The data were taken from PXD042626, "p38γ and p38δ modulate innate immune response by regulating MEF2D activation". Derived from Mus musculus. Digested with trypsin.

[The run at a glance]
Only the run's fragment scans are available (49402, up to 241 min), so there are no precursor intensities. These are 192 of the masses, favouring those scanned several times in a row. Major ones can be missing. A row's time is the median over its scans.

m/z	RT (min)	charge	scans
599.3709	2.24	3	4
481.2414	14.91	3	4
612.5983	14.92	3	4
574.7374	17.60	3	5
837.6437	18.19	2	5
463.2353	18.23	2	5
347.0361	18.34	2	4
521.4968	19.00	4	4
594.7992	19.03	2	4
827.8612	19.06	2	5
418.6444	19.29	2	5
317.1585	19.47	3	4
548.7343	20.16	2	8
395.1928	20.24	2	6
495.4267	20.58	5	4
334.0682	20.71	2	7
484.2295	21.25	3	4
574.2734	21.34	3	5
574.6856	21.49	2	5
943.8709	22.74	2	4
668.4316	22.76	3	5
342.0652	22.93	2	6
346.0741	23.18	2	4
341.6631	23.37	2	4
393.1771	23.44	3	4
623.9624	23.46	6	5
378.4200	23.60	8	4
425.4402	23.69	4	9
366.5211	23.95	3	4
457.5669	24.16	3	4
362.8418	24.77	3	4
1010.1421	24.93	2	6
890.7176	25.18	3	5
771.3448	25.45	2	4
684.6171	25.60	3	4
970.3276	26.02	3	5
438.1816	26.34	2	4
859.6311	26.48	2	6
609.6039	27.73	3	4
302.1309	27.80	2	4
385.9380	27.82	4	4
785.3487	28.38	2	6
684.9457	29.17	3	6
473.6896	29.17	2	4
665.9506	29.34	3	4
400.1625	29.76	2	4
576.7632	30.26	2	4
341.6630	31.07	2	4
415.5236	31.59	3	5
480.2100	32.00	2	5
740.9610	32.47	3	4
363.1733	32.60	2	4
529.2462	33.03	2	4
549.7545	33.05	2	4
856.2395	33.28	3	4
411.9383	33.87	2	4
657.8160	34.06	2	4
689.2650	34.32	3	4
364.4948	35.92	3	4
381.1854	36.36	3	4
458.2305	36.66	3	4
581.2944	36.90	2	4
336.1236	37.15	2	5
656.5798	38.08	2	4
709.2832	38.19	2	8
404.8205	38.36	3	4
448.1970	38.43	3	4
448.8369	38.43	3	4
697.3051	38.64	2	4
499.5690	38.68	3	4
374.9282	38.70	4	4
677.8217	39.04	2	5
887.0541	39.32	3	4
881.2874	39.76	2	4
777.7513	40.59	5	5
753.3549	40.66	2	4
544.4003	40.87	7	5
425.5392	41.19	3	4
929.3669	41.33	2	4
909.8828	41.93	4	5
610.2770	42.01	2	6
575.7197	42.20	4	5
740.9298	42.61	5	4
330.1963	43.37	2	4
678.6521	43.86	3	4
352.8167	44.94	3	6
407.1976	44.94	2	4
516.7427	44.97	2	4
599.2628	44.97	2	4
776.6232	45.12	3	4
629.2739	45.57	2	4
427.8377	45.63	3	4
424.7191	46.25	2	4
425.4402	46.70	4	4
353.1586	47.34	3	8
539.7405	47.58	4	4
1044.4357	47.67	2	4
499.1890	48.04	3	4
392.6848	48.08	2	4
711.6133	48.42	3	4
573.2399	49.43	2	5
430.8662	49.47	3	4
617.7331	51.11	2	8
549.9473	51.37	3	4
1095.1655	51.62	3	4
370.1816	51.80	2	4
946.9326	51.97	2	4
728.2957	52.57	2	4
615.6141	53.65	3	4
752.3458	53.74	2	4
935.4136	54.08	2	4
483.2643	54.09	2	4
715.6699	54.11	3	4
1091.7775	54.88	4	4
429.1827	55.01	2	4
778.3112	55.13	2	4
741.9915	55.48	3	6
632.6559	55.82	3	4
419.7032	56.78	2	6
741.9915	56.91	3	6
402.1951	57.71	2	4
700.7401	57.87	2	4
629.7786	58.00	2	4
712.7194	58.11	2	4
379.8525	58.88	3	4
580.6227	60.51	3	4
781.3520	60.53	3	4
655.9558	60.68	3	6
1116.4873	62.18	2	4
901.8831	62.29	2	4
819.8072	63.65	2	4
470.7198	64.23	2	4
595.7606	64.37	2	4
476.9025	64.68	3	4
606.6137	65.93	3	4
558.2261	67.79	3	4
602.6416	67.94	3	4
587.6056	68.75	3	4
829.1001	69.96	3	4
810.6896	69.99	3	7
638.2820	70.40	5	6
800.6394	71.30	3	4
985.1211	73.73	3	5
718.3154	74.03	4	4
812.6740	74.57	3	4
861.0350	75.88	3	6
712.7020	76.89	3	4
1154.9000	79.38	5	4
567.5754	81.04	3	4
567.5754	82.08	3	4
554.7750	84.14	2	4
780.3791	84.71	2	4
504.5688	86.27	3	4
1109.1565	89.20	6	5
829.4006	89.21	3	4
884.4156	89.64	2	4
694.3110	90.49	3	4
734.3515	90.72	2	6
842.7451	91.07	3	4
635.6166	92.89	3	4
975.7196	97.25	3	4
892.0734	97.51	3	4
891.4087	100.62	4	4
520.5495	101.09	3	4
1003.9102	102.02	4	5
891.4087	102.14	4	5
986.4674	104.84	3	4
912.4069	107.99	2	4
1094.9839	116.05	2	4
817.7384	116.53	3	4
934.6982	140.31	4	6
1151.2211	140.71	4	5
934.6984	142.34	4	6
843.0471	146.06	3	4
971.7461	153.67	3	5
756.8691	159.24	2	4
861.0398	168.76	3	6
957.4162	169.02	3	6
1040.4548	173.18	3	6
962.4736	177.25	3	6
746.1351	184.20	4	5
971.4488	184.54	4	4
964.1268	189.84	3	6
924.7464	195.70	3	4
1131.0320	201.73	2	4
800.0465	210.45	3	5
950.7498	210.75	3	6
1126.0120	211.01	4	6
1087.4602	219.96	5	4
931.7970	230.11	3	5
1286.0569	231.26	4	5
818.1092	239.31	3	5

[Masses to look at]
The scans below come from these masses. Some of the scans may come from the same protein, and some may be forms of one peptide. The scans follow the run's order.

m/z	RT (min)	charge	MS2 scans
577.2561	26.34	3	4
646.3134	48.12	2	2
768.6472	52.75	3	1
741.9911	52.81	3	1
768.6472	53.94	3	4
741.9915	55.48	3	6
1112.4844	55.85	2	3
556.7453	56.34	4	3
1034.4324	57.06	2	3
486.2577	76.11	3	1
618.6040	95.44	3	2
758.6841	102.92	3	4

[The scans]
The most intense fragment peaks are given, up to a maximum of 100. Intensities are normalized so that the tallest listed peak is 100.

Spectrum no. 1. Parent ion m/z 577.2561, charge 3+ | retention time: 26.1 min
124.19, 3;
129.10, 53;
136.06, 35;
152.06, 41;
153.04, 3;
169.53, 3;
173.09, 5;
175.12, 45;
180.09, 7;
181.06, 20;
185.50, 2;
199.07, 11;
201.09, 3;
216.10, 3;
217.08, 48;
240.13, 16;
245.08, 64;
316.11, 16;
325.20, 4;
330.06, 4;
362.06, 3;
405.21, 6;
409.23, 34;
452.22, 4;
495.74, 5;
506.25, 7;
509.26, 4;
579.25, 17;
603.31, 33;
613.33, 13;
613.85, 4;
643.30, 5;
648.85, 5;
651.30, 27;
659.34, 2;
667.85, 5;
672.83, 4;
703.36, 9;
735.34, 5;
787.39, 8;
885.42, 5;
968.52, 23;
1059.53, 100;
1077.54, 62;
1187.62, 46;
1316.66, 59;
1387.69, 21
Fragment annotation: 175.12 y1+ +R | 409.23 y3+ +PH | 579.25 y9++ | 643.30 y10++ +K | 245.08 b2+ +DE | 316.11 b3+ +A | 735.34 y6-H3PO4+ | 1059.53 y9-H3PO4+ | 1187.62 y10-H3PO4+ | 1316.66 y11-H3PO4+ | 1387.69 y12-H3PO4+ | 217.08 a2+ | 173.09 int EA-CO | 201.09 int EA | 325.20 int PAR
Peptide call: DEAEKPARPC(cam)S(ph)PHR (prob. 0.99)

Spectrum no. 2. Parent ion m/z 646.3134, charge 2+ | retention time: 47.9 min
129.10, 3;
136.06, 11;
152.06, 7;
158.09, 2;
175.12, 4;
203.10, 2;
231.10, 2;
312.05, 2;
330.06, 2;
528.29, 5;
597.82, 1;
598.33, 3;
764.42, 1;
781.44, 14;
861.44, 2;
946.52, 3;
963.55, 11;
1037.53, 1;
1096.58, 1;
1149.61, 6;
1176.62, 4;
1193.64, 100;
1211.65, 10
Fragment annotation: 175.12 y1+ +R | 528.29 y6+ | 781.44 y8+ +PR | 231.10 b2+ +TE | 158.09 y1-NH3+ | 764.42 y8-NH3+ | 963.55 y10-H3PO4+ | 203.10 a2+
Peptide call: TELS(ph)PRPGAAGR (prob. 0.90)

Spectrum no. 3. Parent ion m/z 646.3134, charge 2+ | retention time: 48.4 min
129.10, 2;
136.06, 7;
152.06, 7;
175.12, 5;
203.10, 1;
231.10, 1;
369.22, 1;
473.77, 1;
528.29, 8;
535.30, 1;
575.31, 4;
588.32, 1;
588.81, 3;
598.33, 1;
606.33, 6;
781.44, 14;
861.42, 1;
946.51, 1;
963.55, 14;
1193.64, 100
The same precursor as scan 2 and at about the same time. The peaks in common include that scan's b2+, y1+, y6+ and y8+.
Fragment annotation: 175.12 y1+ +R | 528.29 y6+ | 781.44 y8+ +PR | 231.10 b2+ +TE | 963.55 y10-H3PO4+ | 203.10 a2+
Peptide call: TELS(ph)PRPGAAGR (prob. 0.90)

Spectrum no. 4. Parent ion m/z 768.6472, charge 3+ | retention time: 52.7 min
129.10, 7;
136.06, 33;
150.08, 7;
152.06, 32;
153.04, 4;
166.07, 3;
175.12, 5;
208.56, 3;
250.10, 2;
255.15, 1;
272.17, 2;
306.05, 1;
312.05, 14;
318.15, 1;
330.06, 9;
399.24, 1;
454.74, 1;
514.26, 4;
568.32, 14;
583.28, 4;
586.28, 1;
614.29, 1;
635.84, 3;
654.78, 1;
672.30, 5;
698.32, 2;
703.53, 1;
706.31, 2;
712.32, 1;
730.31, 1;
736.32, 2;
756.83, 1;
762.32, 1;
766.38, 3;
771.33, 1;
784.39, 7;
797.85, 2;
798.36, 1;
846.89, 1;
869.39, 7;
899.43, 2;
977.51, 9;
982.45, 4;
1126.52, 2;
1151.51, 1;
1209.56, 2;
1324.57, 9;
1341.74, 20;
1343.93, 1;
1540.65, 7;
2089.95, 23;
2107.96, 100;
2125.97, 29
Fragment annotation: 175.12 y1+ +R | 272.17 y2+ +P | 568.32 y5+ +PQA | 784.39 y7+ +SE | 899.43 y8+ +D | 399.24 b3+ +RLE | 514.26 b4+ +D | 255.15 y2-NH3+ | 766.38 y7-H2O+ | 982.45 y9-H3PO4+ | 583.28 b5-H3PO4+ | 712.32 b6-H3PO4+ | 1126.52 b9-H3PO4+
Peptide call: RLEDS(ph)EREET(ph)DSEPQAPR (prob. 0.85) or RLEDS(ph)EREETDS(ph)EPQAPR (prob. 0.05)
These differ only in where the modification sits.

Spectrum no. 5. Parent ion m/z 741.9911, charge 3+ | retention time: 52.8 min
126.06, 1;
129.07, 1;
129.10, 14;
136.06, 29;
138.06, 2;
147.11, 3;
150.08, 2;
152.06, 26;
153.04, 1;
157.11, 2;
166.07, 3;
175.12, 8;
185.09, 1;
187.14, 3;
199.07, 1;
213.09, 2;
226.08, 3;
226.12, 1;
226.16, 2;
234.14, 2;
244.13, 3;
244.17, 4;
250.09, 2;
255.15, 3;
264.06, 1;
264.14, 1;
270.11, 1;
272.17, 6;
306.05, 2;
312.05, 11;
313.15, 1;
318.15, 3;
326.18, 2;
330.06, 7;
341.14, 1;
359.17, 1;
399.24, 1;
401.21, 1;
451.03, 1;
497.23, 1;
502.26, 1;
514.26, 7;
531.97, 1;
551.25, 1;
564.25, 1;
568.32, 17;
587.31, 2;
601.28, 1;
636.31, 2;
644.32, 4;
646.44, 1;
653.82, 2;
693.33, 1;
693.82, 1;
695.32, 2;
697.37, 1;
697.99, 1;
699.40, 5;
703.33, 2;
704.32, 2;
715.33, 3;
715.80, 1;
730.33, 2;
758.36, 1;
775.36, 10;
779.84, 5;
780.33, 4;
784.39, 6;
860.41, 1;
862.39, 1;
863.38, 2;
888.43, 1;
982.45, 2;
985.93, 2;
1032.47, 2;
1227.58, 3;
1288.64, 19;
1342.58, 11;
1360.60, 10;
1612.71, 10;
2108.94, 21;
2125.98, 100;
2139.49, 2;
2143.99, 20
Against scan 4, the neutral mass is about 79.97 Da lighter. Shared peaks include that scan's b3+, b4+, y1+, y2+, y5+ and y7+.
Fragment annotation: 175.12 y1+ +R | 272.17 y2+ +P | 568.32 y5+ +PQA | 697.37 y6+ +E | 784.39 y7+ +S | 399.24 b3+ +RLE | 514.26 b4+ +D | 601.28 b5+ +S | 730.33 b6+ +E | 157.11 y1-H2O+ | 255.15 y2-NH3+ | 326.18 y3-NH3+ | 982.45 y9-H3PO4+ | 1612.71 y14-H3PO4+ | 497.23 b4-NH3+ | 564.25 b9-NH3++ | 1227.58 b10-H3PO4+ | 1342.58 b11-H3PO4+ | 779.84 b13-H3PO4++
Peptide call: RLEDSEREET(ph)DSEPQAPR (prob. 0.85) or RLEDSEREETDS(ph)EPQAPR (prob. 0.10)
These differ only in where the modification sits.

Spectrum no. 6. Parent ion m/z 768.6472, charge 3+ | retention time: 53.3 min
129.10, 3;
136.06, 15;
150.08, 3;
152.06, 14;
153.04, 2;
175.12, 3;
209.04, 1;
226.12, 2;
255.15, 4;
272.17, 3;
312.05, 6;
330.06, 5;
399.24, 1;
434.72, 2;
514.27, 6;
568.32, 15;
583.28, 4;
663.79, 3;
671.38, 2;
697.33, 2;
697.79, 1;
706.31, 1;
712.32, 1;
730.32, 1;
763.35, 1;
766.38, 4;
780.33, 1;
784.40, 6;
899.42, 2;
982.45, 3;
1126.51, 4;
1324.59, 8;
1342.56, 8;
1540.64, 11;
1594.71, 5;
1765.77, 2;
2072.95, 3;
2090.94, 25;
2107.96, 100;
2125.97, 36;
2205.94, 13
The same precursor as scan 4. Recurring here: scan 4's b3+, b4+, y1+, y2+, y5+, y7+ and y8+.
Fragment annotation: 175.12 y1+ +R | 272.17 y2+ +P | 568.32 y5+ +PQA | 784.40 y7+ +SE | 899.42 y8+ +D | 399.24 b3+ +RLE | 514.27 b4+ +D | 255.15 y2-NH3+ | 766.38 y7-H2O+ | 982.45 y9-H3PO4+ | 763.35 y13-H3PO4++ | 583.28 b5-H3PO4+ | 434.72 b7-H3PO4++ | 1126.51 b9-H3PO4+
Peptide call: RLEDS(ph)EREET(ph)DSEPQAPR (prob. 0.98)

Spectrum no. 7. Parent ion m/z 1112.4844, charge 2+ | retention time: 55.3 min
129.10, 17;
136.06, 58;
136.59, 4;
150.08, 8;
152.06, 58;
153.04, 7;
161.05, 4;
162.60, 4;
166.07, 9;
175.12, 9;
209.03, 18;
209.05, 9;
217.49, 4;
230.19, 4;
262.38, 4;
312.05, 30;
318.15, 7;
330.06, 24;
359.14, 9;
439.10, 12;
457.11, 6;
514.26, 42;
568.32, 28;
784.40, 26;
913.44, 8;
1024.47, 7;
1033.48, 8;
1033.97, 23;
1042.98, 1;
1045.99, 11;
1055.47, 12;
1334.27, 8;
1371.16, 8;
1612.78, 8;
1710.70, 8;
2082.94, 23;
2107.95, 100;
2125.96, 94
Fragment annotation: 175.12 y1+ +R | 568.32 y5+ | 784.40 y7+ +SE | 1710.70 y14+ | 514.26 b4+
Peptide call: RLEDS(ph)EREETDSEPQAPR (prob. 0.40) or RLEDSEREET(ph)DSEPQAPR (prob. 0.20) or anything else (prob. 0.40)
These differ only in where the modification sits.

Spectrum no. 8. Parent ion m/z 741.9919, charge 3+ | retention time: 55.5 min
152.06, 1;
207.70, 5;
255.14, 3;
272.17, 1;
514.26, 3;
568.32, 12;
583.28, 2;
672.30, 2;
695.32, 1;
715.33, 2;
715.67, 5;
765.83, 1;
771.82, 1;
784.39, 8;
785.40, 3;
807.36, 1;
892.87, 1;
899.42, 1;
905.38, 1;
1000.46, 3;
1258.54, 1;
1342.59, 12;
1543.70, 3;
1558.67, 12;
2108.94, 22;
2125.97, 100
Same precursor as scan 5, but 3 min later. A modification may sit on another residue here, which would move the fragments between the two sites. Shared peaks include that scan's b4+, y2+, y5+ and y7+.
Fragment annotation: 272.17 y2+ +PR | 568.32 y5+ +PQA | 784.39 y7+ +SE | 899.42 y8+ +D | 1000.46 y9+ +T | 1258.54 y11+ +EE | 1543.70 y13+ +ER | 514.26 b4+ | 255.14 y2-NH3+ | 583.28 b5-H3PO4+ | 1342.59 b11-H3PO4+ | 1558.67 b13-H3PO4+
Peptide call: RLEDS(ph)EREETDSEPQAPR (prob. 0.90)

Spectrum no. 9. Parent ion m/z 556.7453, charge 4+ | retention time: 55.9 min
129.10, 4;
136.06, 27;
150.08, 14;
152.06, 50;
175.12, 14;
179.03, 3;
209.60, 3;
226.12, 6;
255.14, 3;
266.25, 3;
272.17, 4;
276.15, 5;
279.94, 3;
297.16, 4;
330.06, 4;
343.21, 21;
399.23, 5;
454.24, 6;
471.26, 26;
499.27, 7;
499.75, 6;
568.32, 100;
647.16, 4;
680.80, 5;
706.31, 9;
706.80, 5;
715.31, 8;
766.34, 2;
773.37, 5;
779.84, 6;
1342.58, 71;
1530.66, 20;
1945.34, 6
Same neutral mass as scan 5, in a different charge state, but 3 min later. A modification may sit on another residue here, which would move the fragments between the two sites. Shared peaks include scan 5's b3+, y1+, y2+ and y5+.
Fragment annotation: 175.12 y1+ +R | 272.17 y2+ +P | 343.21 y3+ +A | 471.26 y4+ +Q | 568.32 y5+ +P | 399.23 b3+ +RLE | 680.80 b11++ | 255.14 y2-NH3+ | 454.24 y4-NH3+ | 276.15 y5-NH3++ | 1342.58 b11-H2O+ | 715.31 b12-H3PO4++ | 779.84 b13-H3PO4++ | 226.12 int PQ | 297.16 int PQA
Peptide call: RLEDSEREETDS(ph)EPQAPR (prob. 0.55) or RLEDS(ph)EREETDSEPQAPR (prob. 0.15) or RLEDSEREET(ph)DSEPQAPR (prob. 0.15)
These differ only in where the modification sits.

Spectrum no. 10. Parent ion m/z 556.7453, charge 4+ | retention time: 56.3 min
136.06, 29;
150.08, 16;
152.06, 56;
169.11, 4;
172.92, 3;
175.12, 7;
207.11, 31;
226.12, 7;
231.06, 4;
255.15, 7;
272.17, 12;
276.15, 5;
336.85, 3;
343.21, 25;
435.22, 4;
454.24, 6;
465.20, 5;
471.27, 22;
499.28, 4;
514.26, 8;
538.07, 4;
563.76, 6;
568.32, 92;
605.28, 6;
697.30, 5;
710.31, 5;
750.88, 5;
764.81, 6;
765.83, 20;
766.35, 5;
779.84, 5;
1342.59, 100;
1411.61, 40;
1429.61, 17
Same neutral mass as scan 5, at another charge, but 4 min later. A modification may sit on another residue here, which would move the fragments between the two sites. The peaks in common include scan 5's b4+, y1+, y2+ and y5+.
Fragment annotation: 175.12 y1+ +R | 272.17 y2+ +P | 343.21 y3+ +A | 471.27 y4+ +Q | 568.32 y5+ +P | 514.26 b4+ | 255.15 y2-NH3+ | 454.24 y4-NH3+ | 276.15 y5-NH3++ | 563.76 b9-H3PO4++ | 1342.59 b11-H3PO4+ | 1429.61 b12-H3PO4+ | 779.84 b13-H3PO4++ | 226.12 int PQ
Peptide call: RLEDS(ph)EREETDSEPQAPR (prob. 0.90) or RLEDSEREET(ph)DSEPQAPR (prob. 0.05)
These differ only in where the modification sits.

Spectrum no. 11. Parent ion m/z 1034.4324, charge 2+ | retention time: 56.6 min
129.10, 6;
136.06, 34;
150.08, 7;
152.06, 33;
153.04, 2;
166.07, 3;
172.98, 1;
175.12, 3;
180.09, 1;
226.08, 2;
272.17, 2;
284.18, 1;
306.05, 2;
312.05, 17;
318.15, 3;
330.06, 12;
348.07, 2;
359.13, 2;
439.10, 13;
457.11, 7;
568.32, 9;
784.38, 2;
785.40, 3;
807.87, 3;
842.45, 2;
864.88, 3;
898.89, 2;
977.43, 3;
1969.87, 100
Fragment annotation: 175.12 y1+ +R | 272.17 y2+ +P | 568.32 y5+ +PQA | 784.38 y7+ +SE
Peptide call: LEDS(ph)EREETDSEPQAPR (prob. 0.45) or LEDSEREET(ph)DSEPQAPR (prob. 0.35) or LEDSEREETDS(ph)EPQAPR (prob. 0.10)
These differ only in where the modification sits.

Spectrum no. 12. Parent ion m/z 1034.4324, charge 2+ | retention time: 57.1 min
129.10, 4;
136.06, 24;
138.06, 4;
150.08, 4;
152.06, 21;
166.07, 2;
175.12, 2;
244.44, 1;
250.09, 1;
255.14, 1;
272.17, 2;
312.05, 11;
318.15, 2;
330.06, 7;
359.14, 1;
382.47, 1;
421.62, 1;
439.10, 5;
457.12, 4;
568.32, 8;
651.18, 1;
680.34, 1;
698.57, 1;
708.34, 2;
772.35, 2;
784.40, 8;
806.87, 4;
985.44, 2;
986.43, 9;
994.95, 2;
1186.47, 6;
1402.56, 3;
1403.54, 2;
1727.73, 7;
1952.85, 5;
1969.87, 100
Against scan 5, the neutral mass is about 156.10 Da lighter. Recurring here: scan 5's y1+, y2+, y5+ and y7+.
Fragment annotation: 175.12 y1+ +R | 272.17 y2+ +P | 568.32 y5+ +PQA | 784.40 y7+ +SE | 772.35 y13++ | 255.14 y2-NH3+ | 680.34 y6-NH3+ | 806.87 y14-H3PO4++ | 1727.73 y15-H3PO4+ | 1186.47 b10-H3PO4+ | 1402.56 b12-H3PO4+ | 985.44 precursor-H3PO4++
Peptide call: LEDS(ph)EREETDSEPQAPR (prob. 0.85) or anything else (prob. 0.15)

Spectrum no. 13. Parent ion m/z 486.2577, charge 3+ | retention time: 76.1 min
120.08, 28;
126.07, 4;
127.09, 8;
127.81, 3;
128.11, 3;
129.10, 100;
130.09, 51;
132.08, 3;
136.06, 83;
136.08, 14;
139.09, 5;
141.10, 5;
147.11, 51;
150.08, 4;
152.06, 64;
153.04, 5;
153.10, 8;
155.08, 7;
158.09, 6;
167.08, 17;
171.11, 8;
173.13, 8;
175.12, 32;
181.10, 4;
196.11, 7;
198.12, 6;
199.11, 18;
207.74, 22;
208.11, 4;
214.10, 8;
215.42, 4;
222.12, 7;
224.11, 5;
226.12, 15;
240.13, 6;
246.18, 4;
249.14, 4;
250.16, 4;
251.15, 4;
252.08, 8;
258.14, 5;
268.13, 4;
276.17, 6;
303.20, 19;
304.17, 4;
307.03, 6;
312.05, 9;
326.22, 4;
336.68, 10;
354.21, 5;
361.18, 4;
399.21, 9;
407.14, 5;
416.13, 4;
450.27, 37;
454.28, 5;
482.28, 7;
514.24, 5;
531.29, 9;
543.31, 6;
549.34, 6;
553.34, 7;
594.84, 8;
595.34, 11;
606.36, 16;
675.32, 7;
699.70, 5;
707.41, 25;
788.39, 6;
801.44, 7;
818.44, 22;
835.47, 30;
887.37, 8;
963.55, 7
Fragment annotation: 147.11 y1+ +K | 246.18 y2+ +V | 303.20 y3+ +G | 450.27 y4+ +F | 549.34 y5+ +V | 606.36 y6+ +G | 707.41 y7+ +T | 354.21 y7++ | 835.47 y8+ +Q | 963.55 y9+ +K | 482.28 y9++ | 129.10 y1-H2O+ | 130.09 y1-NH3+ | 818.44 y8-NH3+ | 181.10 b2-H3PO4+ | 268.13 b3-H3PO4+ | 240.13 int TGV-H2O | 258.14 int TGV | 120.08 Imm-F
Peptide call: T(ph)PSKKQTGVFGVK (prob. 0.75) or TPS(ph)KKQTGVFGVK (prob. 0.25)
These differ only in where the modification sits.

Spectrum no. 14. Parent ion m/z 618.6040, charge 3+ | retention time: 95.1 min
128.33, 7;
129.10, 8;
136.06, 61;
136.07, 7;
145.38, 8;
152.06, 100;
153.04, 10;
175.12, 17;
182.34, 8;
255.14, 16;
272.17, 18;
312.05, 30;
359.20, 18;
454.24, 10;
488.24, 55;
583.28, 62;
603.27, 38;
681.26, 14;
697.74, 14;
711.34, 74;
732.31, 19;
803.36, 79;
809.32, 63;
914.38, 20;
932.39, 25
Fragment annotation: 175.12 y1+ +R | 272.17 y2+ +P | 359.20 y3+ +S | 488.24 y4+ +E | 603.27 y5+ +D | 732.31 y6+ +E | 803.36 y7+ +A | 932.39 y8+ +E | 681.26 b5+ | 809.32 b6+ +Q | 255.14 y2-NH3+ | 914.38 y8-H2O+ | 454.24 b4-H3PO4+ | 583.28 b5-H3PO4+ | 711.34 b6-H3PO4+
Peptide call: S(ph)RDLEQLEAEDESPR (prob. 0.99)

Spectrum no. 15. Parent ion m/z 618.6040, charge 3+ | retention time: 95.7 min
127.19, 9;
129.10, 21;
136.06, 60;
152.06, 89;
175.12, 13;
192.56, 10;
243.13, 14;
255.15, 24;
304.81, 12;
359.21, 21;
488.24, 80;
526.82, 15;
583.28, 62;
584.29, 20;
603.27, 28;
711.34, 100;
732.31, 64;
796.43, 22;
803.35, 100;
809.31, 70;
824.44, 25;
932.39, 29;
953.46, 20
Same precursor as scan 14. Shared peaks include that scan's b6+, y1+, y3+, y4+, y5+, y6+, y7+ and y8+.
Fragment annotation: 175.12 y1+ +R | 359.21 y3+ +SP | 488.24 y4+ +E | 603.27 y5+ +D | 732.31 y6+ +E | 803.35 y7+ +A | 932.39 y8+ +E | 809.31 b6+ | 255.15 y2-NH3+ | 583.28 b5-H3PO4+ | 711.34 b6-H3PO4+ | 824.44 b7-H3PO4+ | 953.46 b8-H3PO4+ | 243.13 int LE
Peptide call: S(ph)RDLEQLEAEDESPR (prob. 0.99)

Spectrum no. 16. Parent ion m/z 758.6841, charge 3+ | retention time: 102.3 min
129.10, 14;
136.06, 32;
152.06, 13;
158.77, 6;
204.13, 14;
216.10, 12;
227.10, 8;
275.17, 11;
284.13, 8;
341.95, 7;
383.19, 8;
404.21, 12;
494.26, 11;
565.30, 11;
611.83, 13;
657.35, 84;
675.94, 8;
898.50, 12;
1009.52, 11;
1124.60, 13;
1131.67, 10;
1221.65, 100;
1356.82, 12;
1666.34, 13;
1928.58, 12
Fragment annotation: 204.13 y2+ +GK | 275.17 y3+ +A | 404.21 y4+ +E | 657.35 y7+ +PGV | 898.50 y10+ +GLA | 1124.60 y12+ +PE | 1221.65 y13+ +P | 216.10 b2+ +SQ | 129.10 y1-H2O+ | 1009.52 y11-H2O+ | 227.10 int PE | 284.13 int PEG | 383.19 int PGVE | 494.26 int PPEGL | 565.30 int PPEGLA
Peptide call: SQGGGDSVS(ph)PTPPEGLAPGVEAGK (prob. 0.65) or SQGGGDS(ph)VSPTPPEGLAPGVEAGK (prob. 0.15) or SQGGGDSVSPT(ph)PPEGLAPGVEAGK (prob. 0.10)
These differ only in where the modification sits.

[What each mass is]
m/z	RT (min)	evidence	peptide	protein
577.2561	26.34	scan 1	DEAEKPARPC(cam)S(ph)PHR	Abr
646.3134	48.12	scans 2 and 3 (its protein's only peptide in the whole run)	TELS(ph)PRPGAAGR	Eif2b4 (rests on one peptide)
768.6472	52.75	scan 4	RLEDS(ph)EREET(ph)DSEPQAPR (site uncertain)	Cln3
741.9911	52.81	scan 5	RLEDSEREET(ph)DSEPQAPR (site uncertain)	Cln3
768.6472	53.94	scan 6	RLEDS(ph)EREET(ph)DSEPQAPR	Cln3
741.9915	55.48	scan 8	RLEDS(ph)EREETDSEPQAPR	Cln3
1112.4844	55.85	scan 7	RLEDS(ph)EREETDSEPQAPR (only a guess)	Cln3, if the peptide is right
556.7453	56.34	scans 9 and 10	RLEDS(ph)EREETDSEPQAPR (site uncertain)	Cln3
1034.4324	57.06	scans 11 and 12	LEDS(ph)EREETDSEPQAPR	Cln3
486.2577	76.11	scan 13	T(ph)PSKKQTGVFGVK (site uncertain)	Abr
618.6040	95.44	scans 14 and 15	S(ph)RDLEQLEAEDESPR	Abr
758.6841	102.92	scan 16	SQGGGDSVS(ph)PTPPEGLAPGVEAGK (site uncertain)	Abr

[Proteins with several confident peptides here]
- Scans 1, 13, 14, 15 and 16: 4 peptides of Active breakpoint cluster region-related protein (Abr, A0A571BG95). These scans cover residues 255-268, 284-298, 390-413 and 962-974 of its 1185 residues.
- Scans 4, 5, 6, 8, 9, 10, 11 and 12: 2 peptides of Battenin (Cln3, Q61124). These scans cover residues 10-27 of its 438 residues. Scan 7 may belong here too.